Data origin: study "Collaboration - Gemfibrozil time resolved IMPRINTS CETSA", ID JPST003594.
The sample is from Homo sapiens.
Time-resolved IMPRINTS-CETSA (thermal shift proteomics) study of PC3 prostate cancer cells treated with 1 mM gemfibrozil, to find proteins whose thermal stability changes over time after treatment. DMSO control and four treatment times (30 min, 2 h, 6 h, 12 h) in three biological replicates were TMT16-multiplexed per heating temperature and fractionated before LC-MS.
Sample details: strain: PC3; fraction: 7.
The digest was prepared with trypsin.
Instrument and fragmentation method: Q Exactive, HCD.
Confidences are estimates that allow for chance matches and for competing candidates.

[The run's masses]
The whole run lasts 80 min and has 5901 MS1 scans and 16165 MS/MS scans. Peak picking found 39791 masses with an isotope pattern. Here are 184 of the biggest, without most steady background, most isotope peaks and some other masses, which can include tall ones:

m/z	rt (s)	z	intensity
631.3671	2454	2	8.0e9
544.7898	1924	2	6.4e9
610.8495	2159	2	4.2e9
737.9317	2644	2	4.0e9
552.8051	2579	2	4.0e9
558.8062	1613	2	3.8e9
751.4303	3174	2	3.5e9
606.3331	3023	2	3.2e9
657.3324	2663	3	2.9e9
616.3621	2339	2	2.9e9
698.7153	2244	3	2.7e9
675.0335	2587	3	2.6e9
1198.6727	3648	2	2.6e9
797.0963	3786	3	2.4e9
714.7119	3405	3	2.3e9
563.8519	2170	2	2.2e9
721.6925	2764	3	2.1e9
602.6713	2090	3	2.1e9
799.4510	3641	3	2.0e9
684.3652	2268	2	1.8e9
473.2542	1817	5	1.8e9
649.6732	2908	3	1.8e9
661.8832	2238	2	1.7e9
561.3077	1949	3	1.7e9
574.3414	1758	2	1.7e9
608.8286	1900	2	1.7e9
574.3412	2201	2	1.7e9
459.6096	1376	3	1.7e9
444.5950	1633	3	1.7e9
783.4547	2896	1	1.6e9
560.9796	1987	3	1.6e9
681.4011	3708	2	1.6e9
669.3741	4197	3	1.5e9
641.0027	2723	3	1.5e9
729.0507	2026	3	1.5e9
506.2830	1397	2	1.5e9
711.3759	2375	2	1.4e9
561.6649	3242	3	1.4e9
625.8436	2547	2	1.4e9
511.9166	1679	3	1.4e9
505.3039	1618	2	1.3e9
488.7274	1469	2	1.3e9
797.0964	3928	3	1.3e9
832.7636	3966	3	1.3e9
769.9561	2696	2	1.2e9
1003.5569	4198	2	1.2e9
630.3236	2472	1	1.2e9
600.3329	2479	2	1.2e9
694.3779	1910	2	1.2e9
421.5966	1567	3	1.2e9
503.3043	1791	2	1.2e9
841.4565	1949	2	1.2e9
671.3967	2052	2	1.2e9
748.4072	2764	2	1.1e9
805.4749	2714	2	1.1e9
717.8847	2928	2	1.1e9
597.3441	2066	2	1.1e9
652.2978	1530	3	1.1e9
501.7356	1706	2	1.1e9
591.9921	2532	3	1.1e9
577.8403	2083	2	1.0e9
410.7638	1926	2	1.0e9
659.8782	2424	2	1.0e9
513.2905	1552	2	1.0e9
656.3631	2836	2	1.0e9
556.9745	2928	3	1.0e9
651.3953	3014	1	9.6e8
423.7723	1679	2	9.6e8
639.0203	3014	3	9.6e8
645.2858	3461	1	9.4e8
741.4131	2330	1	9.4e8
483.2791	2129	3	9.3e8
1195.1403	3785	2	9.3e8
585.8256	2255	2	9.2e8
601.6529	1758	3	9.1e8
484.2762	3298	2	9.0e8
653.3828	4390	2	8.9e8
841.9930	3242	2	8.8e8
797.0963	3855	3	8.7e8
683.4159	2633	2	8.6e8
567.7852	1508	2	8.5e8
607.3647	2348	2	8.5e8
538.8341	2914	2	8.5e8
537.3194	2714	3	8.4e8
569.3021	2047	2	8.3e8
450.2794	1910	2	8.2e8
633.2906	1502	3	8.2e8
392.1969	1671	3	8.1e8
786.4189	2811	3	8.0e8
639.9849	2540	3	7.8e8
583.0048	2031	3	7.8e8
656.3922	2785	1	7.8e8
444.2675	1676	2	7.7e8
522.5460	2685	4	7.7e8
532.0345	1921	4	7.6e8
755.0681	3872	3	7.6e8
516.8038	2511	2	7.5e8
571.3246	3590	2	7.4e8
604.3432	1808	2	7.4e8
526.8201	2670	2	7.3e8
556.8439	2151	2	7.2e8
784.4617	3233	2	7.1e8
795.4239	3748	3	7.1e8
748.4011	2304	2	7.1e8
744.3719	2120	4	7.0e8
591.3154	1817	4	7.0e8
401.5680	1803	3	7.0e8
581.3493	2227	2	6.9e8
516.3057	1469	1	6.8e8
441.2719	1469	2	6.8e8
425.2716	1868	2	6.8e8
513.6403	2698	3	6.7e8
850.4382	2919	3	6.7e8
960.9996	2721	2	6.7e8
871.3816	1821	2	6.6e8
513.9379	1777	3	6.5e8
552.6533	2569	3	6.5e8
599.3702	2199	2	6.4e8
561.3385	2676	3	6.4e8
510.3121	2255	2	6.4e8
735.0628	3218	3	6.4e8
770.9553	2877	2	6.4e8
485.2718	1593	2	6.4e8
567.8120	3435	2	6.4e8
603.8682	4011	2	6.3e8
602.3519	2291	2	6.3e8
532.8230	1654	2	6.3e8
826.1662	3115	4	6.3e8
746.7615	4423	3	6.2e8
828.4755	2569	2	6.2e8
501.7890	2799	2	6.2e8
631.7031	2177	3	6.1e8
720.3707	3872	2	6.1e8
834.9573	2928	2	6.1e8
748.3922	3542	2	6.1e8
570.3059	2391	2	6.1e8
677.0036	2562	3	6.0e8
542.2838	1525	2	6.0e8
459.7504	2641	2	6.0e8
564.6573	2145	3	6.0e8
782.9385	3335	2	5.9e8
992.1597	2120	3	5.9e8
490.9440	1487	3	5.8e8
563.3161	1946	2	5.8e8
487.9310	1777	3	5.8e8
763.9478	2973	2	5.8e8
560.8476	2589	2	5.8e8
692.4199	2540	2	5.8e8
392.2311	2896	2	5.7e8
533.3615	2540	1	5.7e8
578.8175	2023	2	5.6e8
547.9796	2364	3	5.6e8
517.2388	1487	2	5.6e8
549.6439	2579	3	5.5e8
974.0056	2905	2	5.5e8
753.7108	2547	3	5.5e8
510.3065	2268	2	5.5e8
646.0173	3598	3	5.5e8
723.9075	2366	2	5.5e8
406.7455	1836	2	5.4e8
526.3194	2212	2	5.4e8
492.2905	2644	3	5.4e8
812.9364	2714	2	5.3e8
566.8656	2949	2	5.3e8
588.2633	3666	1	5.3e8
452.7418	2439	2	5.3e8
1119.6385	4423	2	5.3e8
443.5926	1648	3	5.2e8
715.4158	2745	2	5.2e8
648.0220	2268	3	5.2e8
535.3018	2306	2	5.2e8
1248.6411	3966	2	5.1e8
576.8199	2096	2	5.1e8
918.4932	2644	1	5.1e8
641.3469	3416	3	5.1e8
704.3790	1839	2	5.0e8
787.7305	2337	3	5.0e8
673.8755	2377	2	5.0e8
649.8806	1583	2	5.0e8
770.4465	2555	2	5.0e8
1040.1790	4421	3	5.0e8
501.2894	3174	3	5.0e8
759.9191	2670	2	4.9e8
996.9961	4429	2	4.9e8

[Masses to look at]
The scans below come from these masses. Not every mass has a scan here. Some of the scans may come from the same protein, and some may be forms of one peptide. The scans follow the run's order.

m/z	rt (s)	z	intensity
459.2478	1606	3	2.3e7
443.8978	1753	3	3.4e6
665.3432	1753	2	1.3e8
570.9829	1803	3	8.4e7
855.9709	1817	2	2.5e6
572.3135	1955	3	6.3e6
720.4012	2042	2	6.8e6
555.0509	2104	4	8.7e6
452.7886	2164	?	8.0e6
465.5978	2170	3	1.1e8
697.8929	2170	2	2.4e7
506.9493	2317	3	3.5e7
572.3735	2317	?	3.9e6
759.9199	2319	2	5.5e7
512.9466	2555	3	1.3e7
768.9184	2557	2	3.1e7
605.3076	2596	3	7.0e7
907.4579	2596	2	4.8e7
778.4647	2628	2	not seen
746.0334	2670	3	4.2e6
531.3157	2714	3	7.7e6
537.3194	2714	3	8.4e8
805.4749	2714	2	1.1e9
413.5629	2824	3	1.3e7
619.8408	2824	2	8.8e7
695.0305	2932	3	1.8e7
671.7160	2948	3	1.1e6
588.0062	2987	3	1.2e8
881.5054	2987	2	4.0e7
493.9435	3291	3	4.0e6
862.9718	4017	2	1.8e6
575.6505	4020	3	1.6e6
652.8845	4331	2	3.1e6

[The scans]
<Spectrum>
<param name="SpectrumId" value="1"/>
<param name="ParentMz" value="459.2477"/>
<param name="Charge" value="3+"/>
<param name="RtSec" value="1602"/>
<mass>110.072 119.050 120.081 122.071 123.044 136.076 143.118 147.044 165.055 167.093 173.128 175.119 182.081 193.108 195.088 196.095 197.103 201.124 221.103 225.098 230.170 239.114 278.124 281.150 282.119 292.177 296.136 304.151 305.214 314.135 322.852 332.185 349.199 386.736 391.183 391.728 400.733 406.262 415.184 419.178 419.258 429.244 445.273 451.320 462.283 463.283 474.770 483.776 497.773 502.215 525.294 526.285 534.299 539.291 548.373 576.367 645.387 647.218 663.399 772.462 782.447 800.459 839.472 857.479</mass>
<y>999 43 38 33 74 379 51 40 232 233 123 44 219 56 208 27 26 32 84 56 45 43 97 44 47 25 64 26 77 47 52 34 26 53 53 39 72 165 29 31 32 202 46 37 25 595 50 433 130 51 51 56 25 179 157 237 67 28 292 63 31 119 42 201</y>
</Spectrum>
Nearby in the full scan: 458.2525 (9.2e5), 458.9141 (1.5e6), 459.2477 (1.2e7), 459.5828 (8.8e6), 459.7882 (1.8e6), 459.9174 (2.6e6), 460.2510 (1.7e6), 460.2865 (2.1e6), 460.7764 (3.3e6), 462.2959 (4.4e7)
Peptide call: (tmtpro)-TGISHGHTVY (firm, 99%)
Protein: ATP-dependent 6-phosphofructokinase, liver type (PFKL, P17858)
Peaks accounted for: 110.072 imm(H); 136.076 imm(Y); 167.093 internal HG-CO; 173.128 internal IS-CO; 182.081 y1; 195.088 internal HG; 197.103 internal SH-CO; 201.124 internal IS; 221.103 internal HT-H2O; 225.098 internal SH; 239.114 internal HT; 278.124 internal GHT-H2O; 281.150 y2; 282.119 internal SHG; 296.136 internal GHT; 305.214 cleaved tag; 391.728 b5-H2O++; 400.733 b5++; 406.262 b1; 419.178 internal SHGH; 429.244 b6++; 445.273 b2-H2O; 463.283 b2; 497.773 b7++; 539.291 b8-H2O++; 548.373 a3; 576.367 b3; 645.387 b4-H2O; 663.399 b4; 772.462 a5; 782.447 b5-H2O; 800.459 b5; 839.472 b6-H2O; 857.479 b6

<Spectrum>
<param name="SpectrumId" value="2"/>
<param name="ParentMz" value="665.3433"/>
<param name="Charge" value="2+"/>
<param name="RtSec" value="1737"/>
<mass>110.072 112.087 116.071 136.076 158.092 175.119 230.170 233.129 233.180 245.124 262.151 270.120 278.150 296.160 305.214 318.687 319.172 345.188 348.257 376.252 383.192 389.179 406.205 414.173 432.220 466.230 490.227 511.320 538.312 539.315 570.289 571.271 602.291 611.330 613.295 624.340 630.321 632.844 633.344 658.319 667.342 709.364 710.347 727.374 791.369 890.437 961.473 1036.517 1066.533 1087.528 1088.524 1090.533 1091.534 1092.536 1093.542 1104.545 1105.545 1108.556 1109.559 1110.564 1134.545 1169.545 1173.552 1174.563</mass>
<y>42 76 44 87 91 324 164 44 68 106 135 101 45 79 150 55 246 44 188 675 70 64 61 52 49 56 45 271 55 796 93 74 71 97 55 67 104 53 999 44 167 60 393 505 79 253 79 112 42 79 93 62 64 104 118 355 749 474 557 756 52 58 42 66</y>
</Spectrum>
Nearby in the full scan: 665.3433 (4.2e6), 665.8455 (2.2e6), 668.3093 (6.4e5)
Peptide call: (tmtpro)-AYPPTSM(ox)SR (firm, 99%)
Protein: NAD(P)H-hydrate epimerase (NAXE, Q8NCW5)
Peaks accounted for: 112.087 imm(R-NH3); 136.076 imm(Y); 158.092 y1-NH3; 175.119 y1; 245.124 y2-NH3; 262.151 y2; 278.150 internal PPT-H2O; 296.160 internal PPT; 305.214 cleaved tag; 345.188 y3-CH4SO; 348.257 a1; 376.252 b1; 383.192 internal PPTS; 432.220 y4-CH4SO; 511.320 a2; 539.315 b2; 630.321 y6-CH4SO; 633.344 precursor-CH4SO++; 727.374 y7-CH4SO; 791.369 y7; 890.437 y8-CH4SO

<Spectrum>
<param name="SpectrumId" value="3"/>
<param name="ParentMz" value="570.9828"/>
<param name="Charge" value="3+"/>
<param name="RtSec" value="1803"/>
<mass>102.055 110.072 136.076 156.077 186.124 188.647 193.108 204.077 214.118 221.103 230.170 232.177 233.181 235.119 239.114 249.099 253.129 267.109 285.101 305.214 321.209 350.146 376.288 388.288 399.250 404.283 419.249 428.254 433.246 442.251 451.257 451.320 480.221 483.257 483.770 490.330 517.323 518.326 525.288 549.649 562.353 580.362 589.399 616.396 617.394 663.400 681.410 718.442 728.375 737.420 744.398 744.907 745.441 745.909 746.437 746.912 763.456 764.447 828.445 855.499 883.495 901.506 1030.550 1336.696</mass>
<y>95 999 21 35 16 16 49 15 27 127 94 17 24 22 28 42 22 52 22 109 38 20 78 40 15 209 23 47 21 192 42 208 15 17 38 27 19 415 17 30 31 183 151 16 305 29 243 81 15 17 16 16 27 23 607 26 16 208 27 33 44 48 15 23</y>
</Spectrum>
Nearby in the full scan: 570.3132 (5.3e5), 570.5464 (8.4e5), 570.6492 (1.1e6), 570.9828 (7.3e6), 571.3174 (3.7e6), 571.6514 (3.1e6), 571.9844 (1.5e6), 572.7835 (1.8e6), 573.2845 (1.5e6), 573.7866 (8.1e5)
Peptide call: (tmtpro)-VNVEHM(ox)TEK(tmtpro) (firm, 99%)
Protein: ATP-dependent 6-phosphofructokinase, liver type (PFKL, P17858)
Peaks accounted for: 102.055 imm(E); 110.072 imm(H); 186.124 internal NV-CO; 214.118 internal NV; 239.114 internal EH-CO; 249.099 internal EH-H2O; 267.109 internal EH; 285.101 internal HM(ox); 305.214 cleaved tag; 376.288 a1; 404.283 b1; 433.246 b5-H2O++; 442.251 b5++; 451.257 y5-CH4SO++; 451.320 y1; 480.221 internal NVEH; 483.257 y5++; 490.330 a2; 518.326 b2; 549.649 precursor-CH4SO+++; 562.353 y2-H2O; 580.362 y2; 589.399 a3; 617.394 b3; 663.400 y3-H2O; 681.410 y3; 718.442 a4; 746.437 b4; 764.447 y4-CH4SO; 828.445 y4; 855.499 a5; 883.495 b5; 901.506 y5-CH4SO; 1030.550 y6-CH4SO

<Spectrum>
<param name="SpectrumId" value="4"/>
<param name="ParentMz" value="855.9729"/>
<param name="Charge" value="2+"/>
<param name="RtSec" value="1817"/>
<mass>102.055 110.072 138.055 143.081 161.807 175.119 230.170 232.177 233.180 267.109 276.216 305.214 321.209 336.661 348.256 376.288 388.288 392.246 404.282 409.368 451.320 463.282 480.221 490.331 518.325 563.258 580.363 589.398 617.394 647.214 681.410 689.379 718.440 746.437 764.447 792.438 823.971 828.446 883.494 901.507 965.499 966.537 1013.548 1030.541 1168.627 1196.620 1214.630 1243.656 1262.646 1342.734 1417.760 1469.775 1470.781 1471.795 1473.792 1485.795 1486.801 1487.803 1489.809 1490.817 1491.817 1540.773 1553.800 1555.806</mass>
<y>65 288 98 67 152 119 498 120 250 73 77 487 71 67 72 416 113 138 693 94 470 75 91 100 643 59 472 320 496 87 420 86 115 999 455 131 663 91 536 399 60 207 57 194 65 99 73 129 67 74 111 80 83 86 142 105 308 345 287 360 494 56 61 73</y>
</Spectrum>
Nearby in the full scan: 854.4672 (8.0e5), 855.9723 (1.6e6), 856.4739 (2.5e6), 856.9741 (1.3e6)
Same neutral mass as scan 3, in a different charge state and at about the same time. The peaks in common include that scan's b2, b3, b4, b5, y1, y2, y3 and y4.
Peptide call: (tmtpro)-VNVEHM(ox)TEK(tmtpro) (firm, 99%)
Protein: ATP-dependent 6-phosphofructokinase, liver type (PFKL, P17858)
Peaks accounted for: 102.055 imm(E); 110.072 imm(H); 267.109 internal EH; 305.214 cleaved tag; 376.288 a1; 404.282 b1; 451.320 y1; 480.221 internal NVEH; 490.331 a2; 518.325 b2; 580.363 y2; 589.398 a3; 617.394 b3; 681.410 y3; 718.440 a4; 746.437 b4; 764.447 y4-CH4SO; 823.971 precursor-CH4SO++; 828.446 y4; 883.494 b5; 901.507 y5-CH4SO; 965.499 y5; 966.537 b6-CH4SO; 1030.541 y6-CH4SO; 1196.620 b8-CH4SO; 1243.656 y8-CH4SO

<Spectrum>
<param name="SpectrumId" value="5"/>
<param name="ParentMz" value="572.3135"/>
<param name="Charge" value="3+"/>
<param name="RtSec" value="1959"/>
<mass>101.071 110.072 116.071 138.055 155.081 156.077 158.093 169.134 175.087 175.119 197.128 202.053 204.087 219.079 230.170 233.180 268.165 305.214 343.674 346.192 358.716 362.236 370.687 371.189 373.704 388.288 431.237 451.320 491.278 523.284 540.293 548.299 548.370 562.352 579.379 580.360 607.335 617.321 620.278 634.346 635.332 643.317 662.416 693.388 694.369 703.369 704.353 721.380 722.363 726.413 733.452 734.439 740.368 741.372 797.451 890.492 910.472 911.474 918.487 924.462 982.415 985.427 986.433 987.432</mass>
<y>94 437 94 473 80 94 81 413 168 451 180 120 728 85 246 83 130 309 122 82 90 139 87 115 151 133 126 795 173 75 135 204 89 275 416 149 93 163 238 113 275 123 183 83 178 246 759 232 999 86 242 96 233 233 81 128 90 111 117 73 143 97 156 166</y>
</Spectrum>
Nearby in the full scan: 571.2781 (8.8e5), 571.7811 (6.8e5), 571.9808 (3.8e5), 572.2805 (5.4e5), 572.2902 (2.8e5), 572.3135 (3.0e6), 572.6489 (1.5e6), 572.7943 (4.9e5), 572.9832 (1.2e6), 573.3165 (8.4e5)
Peptide call: (tmtpro)-GQ(deam)GSSPVAM(ox)QK(tmtpro) (firm, 99%)
Protein: Vinculin (VCL, P18206)
Peaks accounted for: 101.071 imm(Q); 268.165 internal PVA; 305.214 cleaved tag; 362.236 b1; 451.320 y1; 491.278 b2; 548.299 b3; 562.352 y2-NH3; 579.379 y2; 607.335 a4; 617.321 b4-H2O; 635.332 b4; 662.416 y3-CH4SO; 694.369 a5; 704.353 b5-H2O; 722.363 b5; 726.413 y3; 733.452 y4-CH4SO; 797.451 y4; 890.492 a7; 918.487 b7

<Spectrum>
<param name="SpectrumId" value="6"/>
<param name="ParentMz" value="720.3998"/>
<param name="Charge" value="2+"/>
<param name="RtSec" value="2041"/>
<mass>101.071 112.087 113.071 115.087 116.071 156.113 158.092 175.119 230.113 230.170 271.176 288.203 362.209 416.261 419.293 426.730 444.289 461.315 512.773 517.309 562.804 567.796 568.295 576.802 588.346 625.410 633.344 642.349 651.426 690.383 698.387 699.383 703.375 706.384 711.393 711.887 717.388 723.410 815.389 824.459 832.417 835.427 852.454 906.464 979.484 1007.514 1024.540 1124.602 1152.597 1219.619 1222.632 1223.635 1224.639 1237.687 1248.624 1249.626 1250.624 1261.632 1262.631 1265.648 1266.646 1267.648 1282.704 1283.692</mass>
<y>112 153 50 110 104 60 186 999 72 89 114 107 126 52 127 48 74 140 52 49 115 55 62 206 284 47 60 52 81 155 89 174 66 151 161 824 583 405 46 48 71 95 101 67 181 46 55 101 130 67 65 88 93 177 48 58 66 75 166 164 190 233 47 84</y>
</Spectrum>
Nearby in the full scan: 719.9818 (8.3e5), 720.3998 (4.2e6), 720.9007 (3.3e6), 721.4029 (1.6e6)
Peptide call: (tmtpro)-RFDEATQLR (firm, 99%)
Protein: ATP-dependent 6-phosphofructokinase, liver type (PFKL, P17858)
Peaks accounted for: 101.071 imm(Q); 112.087 imm(R-NH3); 158.092 y1-NH3; 175.119 y1; 230.113 internal TQ; 271.176 y2-NH3; 288.203 y2; 416.261 y3; 426.730 b4++; 461.315 b1; 512.773 b6++; 517.309 y4; 567.796 b7-H2O++; 568.295 b7-H2O++ iso1; 576.802 b7++; 588.346 y5; 633.344 b8++; 699.383 y6-H2O; 706.384 b3-NH3; 711.393 precursor-H2O++; 711.887 precursor-NH3++; 717.388 y6; 723.410 b3; 815.389 y7-NH3; 824.459 a4; 832.417 y7; 835.427 b4-NH3; 852.454 b4; 906.464 b5-NH3; 979.484 y8; 1007.514 b6-NH3; 1024.540 b6; 1124.602 a7; 1152.597 b7

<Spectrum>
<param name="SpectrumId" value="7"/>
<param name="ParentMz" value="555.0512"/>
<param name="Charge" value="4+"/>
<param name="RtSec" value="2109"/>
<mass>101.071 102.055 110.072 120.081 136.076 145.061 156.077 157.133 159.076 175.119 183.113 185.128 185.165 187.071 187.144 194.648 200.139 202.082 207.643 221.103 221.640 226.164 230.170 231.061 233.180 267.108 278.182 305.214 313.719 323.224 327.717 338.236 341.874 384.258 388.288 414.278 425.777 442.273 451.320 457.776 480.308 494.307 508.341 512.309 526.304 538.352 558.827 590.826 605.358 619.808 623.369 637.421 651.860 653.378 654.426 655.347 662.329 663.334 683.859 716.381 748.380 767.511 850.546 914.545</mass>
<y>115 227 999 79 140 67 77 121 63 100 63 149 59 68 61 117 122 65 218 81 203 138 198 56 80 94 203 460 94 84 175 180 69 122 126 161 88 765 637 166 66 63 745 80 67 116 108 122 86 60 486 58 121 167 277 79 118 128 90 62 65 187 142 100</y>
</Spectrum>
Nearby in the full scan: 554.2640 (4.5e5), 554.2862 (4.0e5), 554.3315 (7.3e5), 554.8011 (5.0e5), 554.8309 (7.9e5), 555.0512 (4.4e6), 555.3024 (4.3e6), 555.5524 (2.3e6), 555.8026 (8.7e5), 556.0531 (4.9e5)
Peptide call: (tmtpro)-HLVIM(ox)HEEGEVDGK(tmtpro) (firm, 99%)
Protein: Vinculin (VCL, P18206)
Peaks accounted for: 102.055 imm(E); 110.072 imm(H); 159.076 internal EG-CO; 187.071 internal EG; 221.640 b1++; 226.164 y1++; 267.108 internal HE; 278.182 b2++; 305.214 cleaved tag; 327.717 b3++; 384.258 b4++; 414.278 a1; 442.273 b1; 451.320 y1; 457.776 b5++; 508.341 y2; 526.304 b6++; 590.826 b7++; 605.358 y3-H2O; 623.369 y3; 654.426 b3; 655.347 b8++; 683.859 b9++; 748.380 b10++; 767.511 b4; 850.546 b5-CH4SO; 914.545 b5

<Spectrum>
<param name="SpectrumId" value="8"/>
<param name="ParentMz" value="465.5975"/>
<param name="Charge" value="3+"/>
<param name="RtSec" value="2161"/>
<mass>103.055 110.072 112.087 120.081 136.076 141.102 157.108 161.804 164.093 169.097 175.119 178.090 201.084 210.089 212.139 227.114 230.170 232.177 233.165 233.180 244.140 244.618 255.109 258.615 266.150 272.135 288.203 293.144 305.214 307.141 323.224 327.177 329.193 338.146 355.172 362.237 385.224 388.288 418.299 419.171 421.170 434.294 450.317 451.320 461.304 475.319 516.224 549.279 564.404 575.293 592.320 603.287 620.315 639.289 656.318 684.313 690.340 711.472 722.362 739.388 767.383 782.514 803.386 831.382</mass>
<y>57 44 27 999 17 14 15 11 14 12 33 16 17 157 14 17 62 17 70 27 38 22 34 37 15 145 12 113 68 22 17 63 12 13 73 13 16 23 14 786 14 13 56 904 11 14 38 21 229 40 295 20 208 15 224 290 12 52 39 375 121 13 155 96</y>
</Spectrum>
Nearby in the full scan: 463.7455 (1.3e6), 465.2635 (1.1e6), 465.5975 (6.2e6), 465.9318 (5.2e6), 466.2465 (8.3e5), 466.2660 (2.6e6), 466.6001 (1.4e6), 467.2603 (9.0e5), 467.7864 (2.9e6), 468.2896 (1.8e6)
Peptide call: RDM(ox)PPAFIK(tmtpro) (firm, 99%)
Protein: Vinculin (VCL, P18206)
Peaks accounted for: 112.087 imm(R-NH3); 120.081 imm(F); 141.102 internal PA-CO; 169.097 internal PA; 201.084 b3-H2O++; 210.089 b3++; 244.140 a2; 255.109 b2-NH3; 258.615 b4++; 266.150 internal PPA; 272.135 b2; 305.214 cleaved tag; 307.141 b5++; 355.172 b3-CH4SO; 419.171 b3; 434.294 y1-NH3; 451.320 y1; 516.224 b4; 549.279 b5-CH4SO; 564.404 y2; 620.315 b6-CH4SO; 656.318 a6; 684.313 b6; 711.472 y3; 767.383 b7-CH4SO; 782.514 y4; 803.386 a7; 831.382 b7

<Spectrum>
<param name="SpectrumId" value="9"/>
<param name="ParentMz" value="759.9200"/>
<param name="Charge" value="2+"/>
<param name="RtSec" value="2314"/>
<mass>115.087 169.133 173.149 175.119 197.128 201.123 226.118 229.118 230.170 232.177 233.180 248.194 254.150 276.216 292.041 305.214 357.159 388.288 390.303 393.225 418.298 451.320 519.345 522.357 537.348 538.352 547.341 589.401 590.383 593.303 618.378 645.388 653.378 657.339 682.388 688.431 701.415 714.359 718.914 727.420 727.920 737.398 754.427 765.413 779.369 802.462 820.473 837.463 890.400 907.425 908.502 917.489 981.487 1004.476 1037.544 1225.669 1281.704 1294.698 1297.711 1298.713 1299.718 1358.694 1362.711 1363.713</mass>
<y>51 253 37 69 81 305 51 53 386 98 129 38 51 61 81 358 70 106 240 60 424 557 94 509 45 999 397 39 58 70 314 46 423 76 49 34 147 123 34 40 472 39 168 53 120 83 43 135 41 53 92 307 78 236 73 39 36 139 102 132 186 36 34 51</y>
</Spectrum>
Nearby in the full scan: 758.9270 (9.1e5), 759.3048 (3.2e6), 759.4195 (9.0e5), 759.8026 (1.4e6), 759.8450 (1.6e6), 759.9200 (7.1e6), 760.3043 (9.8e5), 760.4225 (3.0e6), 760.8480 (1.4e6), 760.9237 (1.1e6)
Peptide call: (tmtpro)-LEAM(ox)TN(deam)SK(tmtpro) (firm, 99%)
Protein: Vinculin (VCL, P18206)
Peaks accounted for: 305.214 cleaved tag; 390.303 a1; 418.298 b1; 451.320 y1; 519.345 a2; 538.352 y2; 547.341 b2; 590.383 a3; 618.378 b3; 653.378 y3; 701.415 b4-CH4SO; 727.920 precursor-CH4SO++; 737.398 y4-NH3; 754.427 y4; 765.413 b4; 802.462 b5-CH4SO; 837.463 y5-CH4SO; 908.502 y6-CH4SO; 917.489 b6-CH4SO; 981.487 b6; 1037.544 y7-CH4SO

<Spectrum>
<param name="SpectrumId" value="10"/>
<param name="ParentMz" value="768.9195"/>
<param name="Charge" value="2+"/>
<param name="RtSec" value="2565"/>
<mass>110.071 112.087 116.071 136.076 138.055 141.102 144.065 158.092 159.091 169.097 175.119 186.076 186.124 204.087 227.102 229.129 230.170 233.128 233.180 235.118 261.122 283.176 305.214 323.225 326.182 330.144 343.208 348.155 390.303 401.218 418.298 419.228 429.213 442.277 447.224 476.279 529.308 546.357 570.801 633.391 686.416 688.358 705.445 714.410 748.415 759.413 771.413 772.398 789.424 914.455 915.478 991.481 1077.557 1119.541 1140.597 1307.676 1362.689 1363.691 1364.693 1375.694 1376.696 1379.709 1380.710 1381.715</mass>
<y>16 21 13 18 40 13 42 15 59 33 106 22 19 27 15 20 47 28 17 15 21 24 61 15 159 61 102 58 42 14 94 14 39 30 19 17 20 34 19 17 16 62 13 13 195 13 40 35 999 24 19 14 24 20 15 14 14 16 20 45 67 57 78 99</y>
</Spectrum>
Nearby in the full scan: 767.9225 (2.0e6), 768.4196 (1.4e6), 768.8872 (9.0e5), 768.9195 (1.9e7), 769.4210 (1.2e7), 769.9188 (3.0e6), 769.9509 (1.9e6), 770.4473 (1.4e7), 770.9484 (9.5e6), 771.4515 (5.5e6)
Peptide call: (tmtpro)-LQSDPYSVPAR (firm, 99%)
Protein: Vinculin (VCL, P18206)
Peaks accounted for: 112.087 imm(R-NH3); 136.076 imm(Y); 141.102 internal PA-CO; 158.092 y1-NH3; 169.097 internal PA; 175.119 y1; 229.129 y2-NH3; 233.128 internal PY-CO; 261.122 internal PY; 305.214 cleaved tag; 326.182 y3-NH3; 330.144 internal PYS-H2O; 343.208 y3; 348.155 internal PYS; 390.303 a1; 418.298 b1; 442.277 y4; 447.224 internal PYSV; 529.308 y5; 546.357 b2; 633.391 b3; 748.415 b4; 771.413 y7-H2O; 772.398 y7-NH3; 789.424 y7; 991.481 y9; 1077.557 b7-H2O; 1119.541 y10

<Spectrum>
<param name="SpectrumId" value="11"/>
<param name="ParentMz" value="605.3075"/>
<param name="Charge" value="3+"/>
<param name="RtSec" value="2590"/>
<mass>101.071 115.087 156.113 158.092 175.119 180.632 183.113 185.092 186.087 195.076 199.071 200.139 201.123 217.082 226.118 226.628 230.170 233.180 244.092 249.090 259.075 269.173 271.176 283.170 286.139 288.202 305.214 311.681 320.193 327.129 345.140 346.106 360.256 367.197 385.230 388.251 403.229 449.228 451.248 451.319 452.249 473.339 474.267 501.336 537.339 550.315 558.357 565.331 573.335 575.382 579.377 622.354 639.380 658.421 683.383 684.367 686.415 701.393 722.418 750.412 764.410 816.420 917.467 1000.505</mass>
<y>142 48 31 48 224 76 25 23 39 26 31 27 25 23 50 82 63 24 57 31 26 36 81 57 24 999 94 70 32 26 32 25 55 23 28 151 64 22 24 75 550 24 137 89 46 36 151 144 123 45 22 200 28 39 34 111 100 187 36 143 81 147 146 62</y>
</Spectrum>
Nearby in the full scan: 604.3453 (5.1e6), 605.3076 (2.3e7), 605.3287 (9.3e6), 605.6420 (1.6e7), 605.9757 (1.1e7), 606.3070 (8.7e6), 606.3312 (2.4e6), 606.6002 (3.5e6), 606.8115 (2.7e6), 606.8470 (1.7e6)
Peptide call: (tmtpro)-M(ox)LGQM(ox)TDQVADLR (firm, 99%)
Protein: Vinculin (VCL, P18206)
Peaks accounted for: 101.071 imm(Q); 158.092 y1-NH3; 175.119 y1; 186.087 internal GQ; 199.071 internal TD-H2O; 217.082 internal TD; 244.092 internal DQ; 249.090 internal M(ox)T; 271.176 y2-NH3; 286.139 internal VAD; 288.202 y2; 305.214 cleaved tag; 327.129 internal TDQ-H2O; 345.140 internal TDQ; 403.229 y3; 452.249 b1; 474.267 y4; 501.336 b2-CH4SO; 537.339 a2; 558.357 b3-CH4SO; 565.331 b2; 573.335 y5; 622.354 b3; 683.383 y6-H2O; 684.367 y6-NH3; 686.415 b4-CH4SO; 701.393 y6; 722.418 a4; 750.412 b4; 816.420 y7; 917.467 y8; 1000.505 y9-CH4SO

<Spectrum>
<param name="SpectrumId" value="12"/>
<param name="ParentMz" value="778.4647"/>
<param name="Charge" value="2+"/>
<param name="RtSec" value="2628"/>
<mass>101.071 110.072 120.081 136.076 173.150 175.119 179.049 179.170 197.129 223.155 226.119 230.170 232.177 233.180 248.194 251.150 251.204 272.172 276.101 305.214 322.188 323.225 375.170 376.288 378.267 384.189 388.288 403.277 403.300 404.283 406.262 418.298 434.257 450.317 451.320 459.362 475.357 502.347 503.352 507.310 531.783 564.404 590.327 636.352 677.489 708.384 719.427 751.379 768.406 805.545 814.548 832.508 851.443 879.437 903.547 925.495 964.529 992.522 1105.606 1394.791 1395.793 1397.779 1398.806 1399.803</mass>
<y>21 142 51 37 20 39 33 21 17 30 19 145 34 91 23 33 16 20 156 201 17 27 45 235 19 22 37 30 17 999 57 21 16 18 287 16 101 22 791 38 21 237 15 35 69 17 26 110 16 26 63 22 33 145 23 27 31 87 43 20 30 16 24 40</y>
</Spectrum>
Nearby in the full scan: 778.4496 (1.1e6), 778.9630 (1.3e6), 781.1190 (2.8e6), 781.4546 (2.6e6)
Peptide call: (tmtpro)-TTEDQILK(tmtpro) (firm, 99%)
Protein: Vinculin (VCL, P18206)
Peaks accounted for: 101.071 imm(Q); 305.214 cleaved tag; 378.267 a1; 403.277 y4++; 406.262 b1; 451.320 y1; 507.310 b2; 564.404 y2; 636.352 b3; 677.489 y3; 751.379 b4; 805.545 y4; 851.443 a5; 879.437 b5; 903.547 y5-NH3; 964.529 a6; 992.522 b6; 1105.606 b7

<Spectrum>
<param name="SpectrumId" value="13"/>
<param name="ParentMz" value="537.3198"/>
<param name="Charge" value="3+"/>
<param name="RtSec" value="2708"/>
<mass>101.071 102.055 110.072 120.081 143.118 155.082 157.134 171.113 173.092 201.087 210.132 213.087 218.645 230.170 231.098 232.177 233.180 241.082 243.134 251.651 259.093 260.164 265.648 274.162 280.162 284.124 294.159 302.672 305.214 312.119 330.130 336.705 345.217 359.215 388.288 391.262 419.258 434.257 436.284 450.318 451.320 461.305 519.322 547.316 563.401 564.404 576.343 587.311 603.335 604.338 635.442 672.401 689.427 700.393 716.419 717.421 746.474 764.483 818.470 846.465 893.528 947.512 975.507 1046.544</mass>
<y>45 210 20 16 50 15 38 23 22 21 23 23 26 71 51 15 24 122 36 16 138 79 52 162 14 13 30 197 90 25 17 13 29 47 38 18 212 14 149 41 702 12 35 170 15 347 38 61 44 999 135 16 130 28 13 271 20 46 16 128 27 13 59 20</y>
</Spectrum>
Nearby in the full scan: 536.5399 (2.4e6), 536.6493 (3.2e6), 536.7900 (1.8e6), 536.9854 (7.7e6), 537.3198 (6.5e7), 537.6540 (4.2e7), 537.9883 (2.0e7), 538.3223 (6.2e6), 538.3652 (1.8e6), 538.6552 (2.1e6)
Peptide call: (tmtpro)-NQGIEEALK(tmtpro) (firm, 99%)
Protein: Vinculin (VCL, P18206)
Peaks accounted for: 101.071 imm(Q); 102.055 imm(E); 143.118 internal GI-CO; 171.113 internal GI; 173.092 internal EA-CO; 201.087 internal EA; 231.098 internal EE-CO; 241.082 internal EE-H2O; 243.134 internal IE; 259.093 internal EE; 305.214 cleaved tag; 312.119 internal EEA-H2O; 330.130 internal EEA; 391.262 a1; 419.258 b1; 451.320 y1; 519.322 a2; 547.316 b2; 564.404 y2; 576.343 a3; 587.311 b3-NH3; 604.338 b3; 635.442 y3; 689.427 a4; 700.393 b4-NH3; 717.421 b4; 746.474 y4-H2O; 764.483 y4; 818.470 a5; 846.465 b5; 893.528 y5; 947.512 a6; 975.507 b6; 1046.544 b7

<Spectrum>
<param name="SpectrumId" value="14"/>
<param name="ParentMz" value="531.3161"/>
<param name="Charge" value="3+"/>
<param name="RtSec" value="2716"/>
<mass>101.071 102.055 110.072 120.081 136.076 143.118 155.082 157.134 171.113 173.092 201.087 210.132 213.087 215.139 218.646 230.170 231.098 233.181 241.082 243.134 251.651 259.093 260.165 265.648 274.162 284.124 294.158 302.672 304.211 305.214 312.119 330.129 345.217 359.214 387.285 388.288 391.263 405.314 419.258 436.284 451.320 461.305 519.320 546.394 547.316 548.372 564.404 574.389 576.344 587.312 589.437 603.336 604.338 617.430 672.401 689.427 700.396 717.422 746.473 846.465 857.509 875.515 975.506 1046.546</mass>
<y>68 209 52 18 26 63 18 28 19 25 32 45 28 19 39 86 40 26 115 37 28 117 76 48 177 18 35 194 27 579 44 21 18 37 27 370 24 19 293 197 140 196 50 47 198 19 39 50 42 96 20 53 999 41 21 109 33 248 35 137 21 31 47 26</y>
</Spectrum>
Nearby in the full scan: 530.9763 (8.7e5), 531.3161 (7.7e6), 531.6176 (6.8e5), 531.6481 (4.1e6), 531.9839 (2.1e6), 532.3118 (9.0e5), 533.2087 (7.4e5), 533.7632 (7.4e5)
Peptide call: unknown

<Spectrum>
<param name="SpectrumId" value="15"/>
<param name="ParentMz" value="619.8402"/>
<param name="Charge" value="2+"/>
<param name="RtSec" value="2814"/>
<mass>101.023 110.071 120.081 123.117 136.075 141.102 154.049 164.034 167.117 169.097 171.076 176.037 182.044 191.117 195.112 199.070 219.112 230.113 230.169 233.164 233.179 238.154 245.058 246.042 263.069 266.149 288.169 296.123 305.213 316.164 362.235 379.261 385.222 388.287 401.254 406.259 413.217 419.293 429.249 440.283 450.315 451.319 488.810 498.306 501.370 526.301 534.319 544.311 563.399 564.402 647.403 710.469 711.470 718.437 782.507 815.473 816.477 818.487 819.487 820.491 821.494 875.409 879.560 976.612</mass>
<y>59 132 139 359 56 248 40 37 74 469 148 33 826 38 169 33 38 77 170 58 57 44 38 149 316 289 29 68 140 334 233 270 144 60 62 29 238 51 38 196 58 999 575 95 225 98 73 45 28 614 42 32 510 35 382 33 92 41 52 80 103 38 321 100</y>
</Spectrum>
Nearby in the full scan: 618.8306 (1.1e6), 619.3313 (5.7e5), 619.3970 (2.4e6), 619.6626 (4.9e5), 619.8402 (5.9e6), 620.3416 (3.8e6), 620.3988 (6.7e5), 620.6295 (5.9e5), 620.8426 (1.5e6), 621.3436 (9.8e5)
Compared with scan 8, this peptide measures about 156.10 Da lighter. Shared peaks include scan 8's y1, y2, y3 and y4. Moved by the same mass: scan 8's b3 to 263.069 (b2 here).
Peptide call: DM(ox)PPAFIK(tmtpro) (firm, 99%)
Protein: Vinculin (VCL, P18206)
Peaks accounted for: 120.081 imm(F); 199.070 b2-CH4SO; 245.058 b2-H2O; 263.069 b2; 266.149 internal PPA; 296.123 b3-CH4SO; 305.213 cleaved tag; 316.164 internal PAF; 413.217 internal PPAF; 429.249 internal PAFI; 440.283 y5++; 451.319 y1; 488.810 y6++; 526.301 internal PPAFI; 564.402 y2; 711.470 y3; 782.507 y4; 879.560 y5; 976.612 y6

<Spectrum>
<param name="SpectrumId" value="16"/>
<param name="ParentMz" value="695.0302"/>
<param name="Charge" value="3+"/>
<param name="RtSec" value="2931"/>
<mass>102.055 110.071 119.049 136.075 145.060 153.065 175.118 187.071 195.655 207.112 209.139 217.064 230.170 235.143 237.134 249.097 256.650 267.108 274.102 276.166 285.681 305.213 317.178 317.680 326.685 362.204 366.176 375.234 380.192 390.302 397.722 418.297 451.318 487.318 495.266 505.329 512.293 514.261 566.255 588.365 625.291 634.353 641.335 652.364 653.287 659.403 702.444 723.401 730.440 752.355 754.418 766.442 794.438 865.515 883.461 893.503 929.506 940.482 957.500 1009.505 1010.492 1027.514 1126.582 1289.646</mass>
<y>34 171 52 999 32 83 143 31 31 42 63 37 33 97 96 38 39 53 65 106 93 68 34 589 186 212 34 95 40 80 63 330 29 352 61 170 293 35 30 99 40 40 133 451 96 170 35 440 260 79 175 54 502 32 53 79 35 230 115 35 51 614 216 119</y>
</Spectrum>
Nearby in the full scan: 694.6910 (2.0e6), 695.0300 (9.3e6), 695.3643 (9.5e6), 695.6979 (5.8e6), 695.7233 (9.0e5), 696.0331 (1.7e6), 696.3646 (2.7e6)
Peptide call: (tmtpro)-ISM(ox)AAYVSGELEHVTR (firm, 99%)
Protein: ATP-dependent 6-phosphofructokinase, liver type (PFKL, P17858)
Peaks accounted for: 102.055 imm(E); 110.071 imm(H); 136.075 imm(Y); 145.060 internal SG; 175.118 y1; 187.071 internal GE; 209.139 internal HV-CO; 237.134 internal HV; 249.097 internal EH-H2O; 256.650 y4++; 267.108 internal EH; 274.102 internal SGE; 276.166 y2; 305.213 cleaved tag; 366.176 internal EHV; 375.234 y3; 380.192 internal LEH; 390.302 a1; 418.297 b1; 487.318 b2-H2O; 495.266 y4-NH3; 505.329 b2; 512.293 y4; 514.261 y9++; 588.365 b3-CH4SO; 634.353 b3-H2O; 641.335 y5; 652.364 b3; 659.403 b4-CH4SO; 723.401 b4; 730.440 b5-CH4SO; 754.418 y6; 766.442 a5; 794.438 b5; 883.461 y7; 893.503 b6-CH4SO; 929.506 a6; 940.482 y8; 957.500 b6; 1009.505 y9-H2O; 1010.492 y9-NH3; 1027.514 y9; 1126.582 y10; 1289.646 y11

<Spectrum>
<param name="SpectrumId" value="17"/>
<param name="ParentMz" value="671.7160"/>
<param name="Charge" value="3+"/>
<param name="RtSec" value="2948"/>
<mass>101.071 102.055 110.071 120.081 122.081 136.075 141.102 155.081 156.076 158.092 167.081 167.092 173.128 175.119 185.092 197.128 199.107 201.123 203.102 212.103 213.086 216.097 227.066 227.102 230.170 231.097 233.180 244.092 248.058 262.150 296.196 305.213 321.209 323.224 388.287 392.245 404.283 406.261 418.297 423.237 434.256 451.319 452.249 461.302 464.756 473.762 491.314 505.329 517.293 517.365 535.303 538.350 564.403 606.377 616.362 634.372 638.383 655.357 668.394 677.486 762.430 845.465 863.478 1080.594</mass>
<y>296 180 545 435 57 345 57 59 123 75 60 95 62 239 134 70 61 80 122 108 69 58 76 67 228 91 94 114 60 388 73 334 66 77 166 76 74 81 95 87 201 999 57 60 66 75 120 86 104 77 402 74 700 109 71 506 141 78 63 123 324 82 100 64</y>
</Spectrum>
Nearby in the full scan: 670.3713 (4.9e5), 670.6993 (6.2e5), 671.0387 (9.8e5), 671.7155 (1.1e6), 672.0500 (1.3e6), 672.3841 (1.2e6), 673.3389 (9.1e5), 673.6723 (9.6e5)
Compared with scan 12, this peptide measures about 457.21 Da heavier. Shared peaks include scan 12's y1, y2 and y3. Shifted by that mass: that scan's b1 to 863.478 (b5 here).
Peptide call: (tmtpro)-ETVQTTEDQILK(tmtpro) (firm, 99%)
Protein: Vinculin (VCL, P18206)
Peaks accounted for: 101.071 imm(Q); 102.055 imm(E); 305.213 cleaved tag; 406.261 a1; 434.256 b1; 451.319 y1; 517.293 b2-H2O; 535.303 b2; 564.403 y2; 606.377 a3; 616.362 b3-H2O; 634.372 b3; 677.486 y3; 762.430 b4; 845.465 b5-H2O; 863.478 b5

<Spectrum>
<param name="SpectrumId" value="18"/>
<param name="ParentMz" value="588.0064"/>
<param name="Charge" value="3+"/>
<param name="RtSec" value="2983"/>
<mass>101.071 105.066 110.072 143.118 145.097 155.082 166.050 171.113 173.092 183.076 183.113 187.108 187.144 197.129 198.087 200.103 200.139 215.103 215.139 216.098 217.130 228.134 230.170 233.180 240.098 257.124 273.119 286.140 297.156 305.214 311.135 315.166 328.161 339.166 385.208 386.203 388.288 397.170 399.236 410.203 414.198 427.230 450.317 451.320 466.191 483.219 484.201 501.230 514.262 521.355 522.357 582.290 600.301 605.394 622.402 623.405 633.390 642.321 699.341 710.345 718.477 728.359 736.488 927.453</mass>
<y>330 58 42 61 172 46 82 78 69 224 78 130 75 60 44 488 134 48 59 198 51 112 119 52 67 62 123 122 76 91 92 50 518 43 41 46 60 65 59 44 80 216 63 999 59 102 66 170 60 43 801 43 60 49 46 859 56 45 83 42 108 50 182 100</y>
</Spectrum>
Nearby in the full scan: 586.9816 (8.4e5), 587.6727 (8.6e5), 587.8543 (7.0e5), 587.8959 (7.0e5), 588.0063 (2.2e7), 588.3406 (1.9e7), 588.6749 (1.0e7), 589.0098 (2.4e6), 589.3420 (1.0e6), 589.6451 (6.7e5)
Peptide call: AQQVSQGLDVLTAK(tmtpro) (firm, 99%)
Protein: Vinculin (VCL, P18206)
Peaks accounted for: 101.071 imm(Q); 143.118 internal GL-CO; 145.097 internal TA-CO; 155.082 internal TA-H2O; 171.113 internal GL; 173.092 internal TA; 183.076 b2-NH3; 187.108 internal VS; 187.144 internal LT-CO; 197.129 internal LT-H2O; 198.087 internal SQ-H2O; 200.103 b2; 200.139 internal QV-CO; 215.103 internal DV; 215.139 internal LT; 216.098 internal SQ; 228.134 internal QV; 257.124 internal QQ; 273.119 internal SQG; 286.140 internal GLD; 297.156 internal QVS-H2O; 305.214 cleaved tag; 311.135 b3-NH3; 315.166 internal QVS; 328.161 b3; 385.208 internal GLDV; 386.203 internal SQGL; 399.236 a4; 410.203 b4-NH3; 414.198 internal QGLD; 427.230 b4; 451.320 y1; 514.262 b5; 522.357 y2; 605.394 y3-H2O; 623.405 y3; 642.321 b6; 699.341 b7; 718.477 y4-H2O; 736.488 y4; 927.453 b9

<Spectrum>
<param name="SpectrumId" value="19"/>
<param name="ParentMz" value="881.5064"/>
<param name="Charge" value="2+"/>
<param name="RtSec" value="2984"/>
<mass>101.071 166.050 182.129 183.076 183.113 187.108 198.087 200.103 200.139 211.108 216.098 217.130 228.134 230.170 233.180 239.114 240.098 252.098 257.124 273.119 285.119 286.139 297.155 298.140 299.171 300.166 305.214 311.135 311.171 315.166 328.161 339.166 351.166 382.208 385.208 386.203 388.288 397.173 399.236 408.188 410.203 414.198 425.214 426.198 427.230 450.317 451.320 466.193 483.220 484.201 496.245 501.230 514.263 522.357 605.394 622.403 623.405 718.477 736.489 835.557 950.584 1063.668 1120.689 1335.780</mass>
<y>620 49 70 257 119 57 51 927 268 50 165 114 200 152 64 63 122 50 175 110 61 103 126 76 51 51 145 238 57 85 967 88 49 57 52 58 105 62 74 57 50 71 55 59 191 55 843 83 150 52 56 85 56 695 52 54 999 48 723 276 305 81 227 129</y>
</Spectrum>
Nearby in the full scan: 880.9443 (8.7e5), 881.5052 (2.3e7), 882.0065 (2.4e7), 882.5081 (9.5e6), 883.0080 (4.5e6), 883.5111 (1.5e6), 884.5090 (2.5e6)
The same neutral mass as scan 18, at another charge and at about the same time. Shared peaks include scan 18's b2, b3, b4, b5, y1, y2, y3 and y4.
Peptide call: AQQVSQGLDVLTAK(tmtpro) (firm, 99%)
Protein: Vinculin (VCL, P18206)
Peaks accounted for: 101.071 imm(Q); 183.076 b2-NH3; 187.108 internal VS; 198.087 internal SQ-H2O; 200.103 b2; 200.139 internal QV-CO; 216.098 internal SQ; 228.134 internal QV; 257.124 internal QQ; 273.119 internal SQG; 286.139 internal GLD; 297.155 internal QVS-H2O; 299.171 internal QGL; 300.166 a3; 305.214 cleaved tag; 311.135 b3-NH3; 315.166 internal QVS; 328.161 b3; 385.208 internal GLDV; 386.203 internal SQGL; 399.236 a4; 410.203 b4-NH3; 414.198 internal QGLD; 427.230 b4; 451.320 y1; 514.263 b5; 522.357 y2; 605.394 y3-H2O; 623.405 y3; 718.477 y4-H2O; 736.489 y4; 835.557 y5; 950.584 y6; 1063.668 y7; 1120.689 y8; 1335.780 y10

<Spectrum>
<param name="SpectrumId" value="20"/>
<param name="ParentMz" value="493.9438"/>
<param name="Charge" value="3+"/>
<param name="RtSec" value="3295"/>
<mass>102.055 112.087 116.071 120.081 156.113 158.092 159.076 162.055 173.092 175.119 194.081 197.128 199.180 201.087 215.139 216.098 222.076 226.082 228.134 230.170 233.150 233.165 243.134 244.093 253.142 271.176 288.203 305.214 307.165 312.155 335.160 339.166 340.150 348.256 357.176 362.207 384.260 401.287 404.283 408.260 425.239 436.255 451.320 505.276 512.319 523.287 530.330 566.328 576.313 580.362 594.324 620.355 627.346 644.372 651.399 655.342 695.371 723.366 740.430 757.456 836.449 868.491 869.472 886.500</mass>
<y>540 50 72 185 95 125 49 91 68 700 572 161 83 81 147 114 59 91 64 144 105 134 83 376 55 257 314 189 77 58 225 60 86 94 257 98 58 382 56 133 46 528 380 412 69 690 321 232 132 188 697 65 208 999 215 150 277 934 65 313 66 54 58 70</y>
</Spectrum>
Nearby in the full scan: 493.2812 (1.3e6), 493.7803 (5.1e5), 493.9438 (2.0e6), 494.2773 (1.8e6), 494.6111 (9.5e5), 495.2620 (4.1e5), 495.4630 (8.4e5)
Peptide call: (tmtpro)-MSAEINEIIR (firm, 99%)
Protein: Vinculin (VCL, P18206)
Peaks accounted for: 102.055 imm(E); 112.087 imm(R-NH3); 158.092 y1-NH3; 159.076 internal SA; 173.092 internal AE-CO; 175.119 y1; 201.087 internal AE; 215.139 internal EI-CO; 216.098 internal NE-CO; 226.082 internal NE-H2O; 228.134 internal IN; 243.134 internal EI; 244.093 internal NE; 271.176 y2-NH3; 288.203 y2; 305.214 cleaved tag; 339.166 internal EIN-H2O; 357.176 internal EIN; 384.260 y3-NH3; 401.287 y3; 408.260 a1; 436.255 b1; 505.276 b2-H2O; 512.319 y4-H2O; 523.287 b2; 530.330 y4; 566.328 a3; 576.313 b3-H2O; 594.324 b3; 627.346 y5-NH3; 644.372 y5; 695.371 a4; 723.366 b4; 740.430 y6-NH3; 757.456 y6; 836.449 b5; 868.491 y7-H2O; 869.472 y7-NH3; 886.500 y7

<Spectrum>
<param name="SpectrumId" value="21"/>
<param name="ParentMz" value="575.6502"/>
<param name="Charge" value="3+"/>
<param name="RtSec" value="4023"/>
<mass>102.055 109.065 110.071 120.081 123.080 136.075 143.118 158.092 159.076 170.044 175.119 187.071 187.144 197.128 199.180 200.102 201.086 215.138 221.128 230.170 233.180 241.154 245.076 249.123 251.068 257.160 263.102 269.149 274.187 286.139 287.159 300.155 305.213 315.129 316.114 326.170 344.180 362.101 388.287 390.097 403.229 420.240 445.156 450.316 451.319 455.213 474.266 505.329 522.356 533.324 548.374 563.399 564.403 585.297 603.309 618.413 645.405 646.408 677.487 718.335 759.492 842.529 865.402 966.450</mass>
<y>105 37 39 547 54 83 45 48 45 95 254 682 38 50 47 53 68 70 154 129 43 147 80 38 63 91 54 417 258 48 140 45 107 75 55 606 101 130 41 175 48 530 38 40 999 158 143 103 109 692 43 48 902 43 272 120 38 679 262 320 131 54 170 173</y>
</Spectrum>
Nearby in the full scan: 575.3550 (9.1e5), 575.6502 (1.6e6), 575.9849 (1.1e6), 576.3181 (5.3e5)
Peptide call: (tmtpro)-DLLLTFDEAEVR (firm, 99%)
Protein: Vinculin (VCL, P18206)
Peaks accounted for: 102.055 imm(E); 120.081 imm(F); 158.092 y1-NH3; 175.119 y1; 187.144 internal LT-CO; 197.128 internal LT-H2O; 201.086 internal EA; 215.138 internal LT; 221.128 internal TF-CO; 245.076 internal DE; 249.123 internal TF; 257.160 y2-NH3; 263.102 internal FD; 274.187 y2; 300.155 internal AEV; 305.213 cleaved tag; 316.114 internal DEA; 403.229 y3; 420.240 b1; 445.156 internal DEAE; 474.266 y4; 505.329 a2; 533.324 b2; 585.297 y5-H2O; 603.309 y5; 618.413 a3; 646.408 b3; 718.335 y6; 759.492 b4; 842.529 b5-H2O; 865.402 y7; 966.450 y8

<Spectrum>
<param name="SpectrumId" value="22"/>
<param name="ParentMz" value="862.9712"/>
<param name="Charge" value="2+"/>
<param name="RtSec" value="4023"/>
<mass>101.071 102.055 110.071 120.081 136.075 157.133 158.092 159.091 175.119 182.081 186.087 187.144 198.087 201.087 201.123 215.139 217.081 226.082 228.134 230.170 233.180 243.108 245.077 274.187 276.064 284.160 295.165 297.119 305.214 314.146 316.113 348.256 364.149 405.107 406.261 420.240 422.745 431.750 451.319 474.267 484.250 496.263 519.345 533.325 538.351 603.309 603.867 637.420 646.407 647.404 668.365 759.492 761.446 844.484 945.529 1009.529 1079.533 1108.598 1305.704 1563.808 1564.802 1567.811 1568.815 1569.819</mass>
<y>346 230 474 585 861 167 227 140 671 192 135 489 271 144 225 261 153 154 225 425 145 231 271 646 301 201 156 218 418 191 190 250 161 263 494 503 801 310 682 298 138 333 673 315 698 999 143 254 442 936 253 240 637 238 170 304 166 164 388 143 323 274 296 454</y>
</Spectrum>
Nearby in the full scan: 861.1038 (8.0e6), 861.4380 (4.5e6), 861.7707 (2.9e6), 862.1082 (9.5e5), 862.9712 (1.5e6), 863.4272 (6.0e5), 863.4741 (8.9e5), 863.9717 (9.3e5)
The same neutral mass as scan 21, in a different charge state and at about the same time. Shared peaks include that scan's b1, b2, b3, b4, y1, y2, y4 and y5.
Peptide call: (tmtpro)-DLLLTFDEAEVR (firm, 99%)
Protein: Vinculin (VCL, P18206)
Peaks accounted for: 102.055 imm(E); 120.081 imm(F); 158.092 y1-NH3; 175.119 y1; 274.187 y2; 305.214 cleaved tag; 316.113 internal DEA; 364.149 internal TFD; 420.240 b1; 474.267 y4; 533.325 b2; 603.309 y5; 646.407 b3; 759.492 b4; 1079.533 y9; 1305.704 y11

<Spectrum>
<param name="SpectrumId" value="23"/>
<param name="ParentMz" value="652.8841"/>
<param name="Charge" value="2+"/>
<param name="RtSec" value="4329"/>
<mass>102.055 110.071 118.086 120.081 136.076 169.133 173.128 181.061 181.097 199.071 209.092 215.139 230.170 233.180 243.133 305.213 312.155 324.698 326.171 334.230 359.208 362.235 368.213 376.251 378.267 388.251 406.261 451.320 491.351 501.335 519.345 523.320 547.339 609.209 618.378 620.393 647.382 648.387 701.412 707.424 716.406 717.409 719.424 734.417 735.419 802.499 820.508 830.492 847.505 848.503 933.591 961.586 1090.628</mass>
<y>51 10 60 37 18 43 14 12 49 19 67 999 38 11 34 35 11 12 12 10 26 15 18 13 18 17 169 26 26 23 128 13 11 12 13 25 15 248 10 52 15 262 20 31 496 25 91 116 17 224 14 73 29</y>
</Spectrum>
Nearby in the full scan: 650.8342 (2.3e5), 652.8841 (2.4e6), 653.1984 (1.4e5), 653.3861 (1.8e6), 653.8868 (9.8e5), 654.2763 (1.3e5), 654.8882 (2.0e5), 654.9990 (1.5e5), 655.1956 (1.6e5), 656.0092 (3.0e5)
Peptide call: (tmtpro)-TIESILEPV (firm, 99%)
Protein: Vinculin (VCL, P18206)
Peaks accounted for: 102.055 imm(E); 118.086 y1; 215.139 y2; 243.133 internal IE; 305.213 cleaved tag; 326.171 y3-H2O; 378.267 a1; 406.261 b1; 491.351 a2; 501.335 b2-H2O; 519.345 b2; 620.393 a3; 648.387 b3; 707.424 a4; 717.409 b4-H2O; 735.419 b4; 820.508 a5; 830.492 b5-H2O; 848.503 b5; 933.591 a6; 961.586 b6; 1090.628 b7

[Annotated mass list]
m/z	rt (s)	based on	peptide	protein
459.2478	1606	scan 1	(tmtpro)-TGISHGHTVY	PFKL
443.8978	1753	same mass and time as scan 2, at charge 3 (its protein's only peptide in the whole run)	(tmtpro)-AYPPTSM(ox)SR	NAXE (rests on one peptide)
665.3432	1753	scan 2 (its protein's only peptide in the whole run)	(tmtpro)-AYPPTSM(ox)SR	NAXE (rests on one peptide)
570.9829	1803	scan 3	(tmtpro)-VNVEHM(ox)TEK(tmtpro)	PFKL
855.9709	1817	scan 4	(tmtpro)-VNVEHM(ox)TEK(tmtpro)	PFKL
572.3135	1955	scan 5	(tmtpro)-GQ(deam)GSSPVAM(ox)QK(tmtpro)	VCL
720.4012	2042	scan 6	(tmtpro)-RFDEATQLR	PFKL
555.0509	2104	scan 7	(tmtpro)-HLVIM(ox)HEEGEVDGK(tmtpro)	VCL
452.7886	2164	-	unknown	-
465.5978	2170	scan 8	RDM(ox)PPAFIK(tmtpro)	VCL
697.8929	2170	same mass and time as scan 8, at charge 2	RDM(ox)PPAFIK(tmtpro)	VCL
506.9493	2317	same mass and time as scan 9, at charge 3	(tmtpro)-LEAM(ox)TN(deam)SK(tmtpro)	VCL
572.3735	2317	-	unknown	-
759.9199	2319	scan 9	(tmtpro)-LEAM(ox)TN(deam)SK(tmtpro)	VCL
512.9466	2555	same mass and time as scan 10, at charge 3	(tmtpro)-LQSDPYSVPAR	VCL
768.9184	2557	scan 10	(tmtpro)-LQSDPYSVPAR	VCL
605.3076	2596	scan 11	(tmtpro)-M(ox)LGQM(ox)TDQVADLR	VCL
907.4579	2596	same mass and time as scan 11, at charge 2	(tmtpro)-M(ox)LGQM(ox)TDQVADLR	VCL
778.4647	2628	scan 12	(tmtpro)-TTEDQILK(tmtpro)	VCL
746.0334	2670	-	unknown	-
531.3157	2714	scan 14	unknown	-
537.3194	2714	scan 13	(tmtpro)-NQGIEEALK(tmtpro)	VCL
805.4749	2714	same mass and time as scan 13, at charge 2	(tmtpro)-NQGIEEALK(tmtpro)	VCL
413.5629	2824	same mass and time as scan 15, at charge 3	DM(ox)PPAFIK(tmtpro)	VCL
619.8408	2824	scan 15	DM(ox)PPAFIK(tmtpro)	VCL
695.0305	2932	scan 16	(tmtpro)-ISM(ox)AAYVSGELEHVTR	PFKL
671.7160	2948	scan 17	(tmtpro)-ETVQTTEDQILK(tmtpro)	VCL
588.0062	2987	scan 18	AQQVSQGLDVLTAK(tmtpro)	VCL
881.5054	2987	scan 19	AQQVSQGLDVLTAK(tmtpro)	VCL
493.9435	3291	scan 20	(tmtpro)-MSAEINEIIR	VCL
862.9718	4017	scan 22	(tmtpro)-DLLLTFDEAEVR	VCL
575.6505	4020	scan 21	(tmtpro)-DLLLTFDEAEVR	VCL
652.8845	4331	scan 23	(tmtpro)-TIESILEPV	VCL

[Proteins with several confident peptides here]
- Scans 1, 3, 4, 6 and 16: 4 peptides of ATP-dependent 6-phosphofructokinase, liver type (PFKL, P17858). These scans cover residues 366-374, 424-433, 606-614 and 756-771 of its 780 residues.
- Scans 5, 7, 8, 9, 10, 11, 12, 13, 15, 17, 18, 19, 20, 21, 22 and 23: 14 peptides of Vinculin (VCL, P18206). These scans cover residues 8-16, 22-35, 60-80, 95-105, 121-132, 220-228, 237-246, 327-339, 342-366 and 374-381 of its 1134 residues.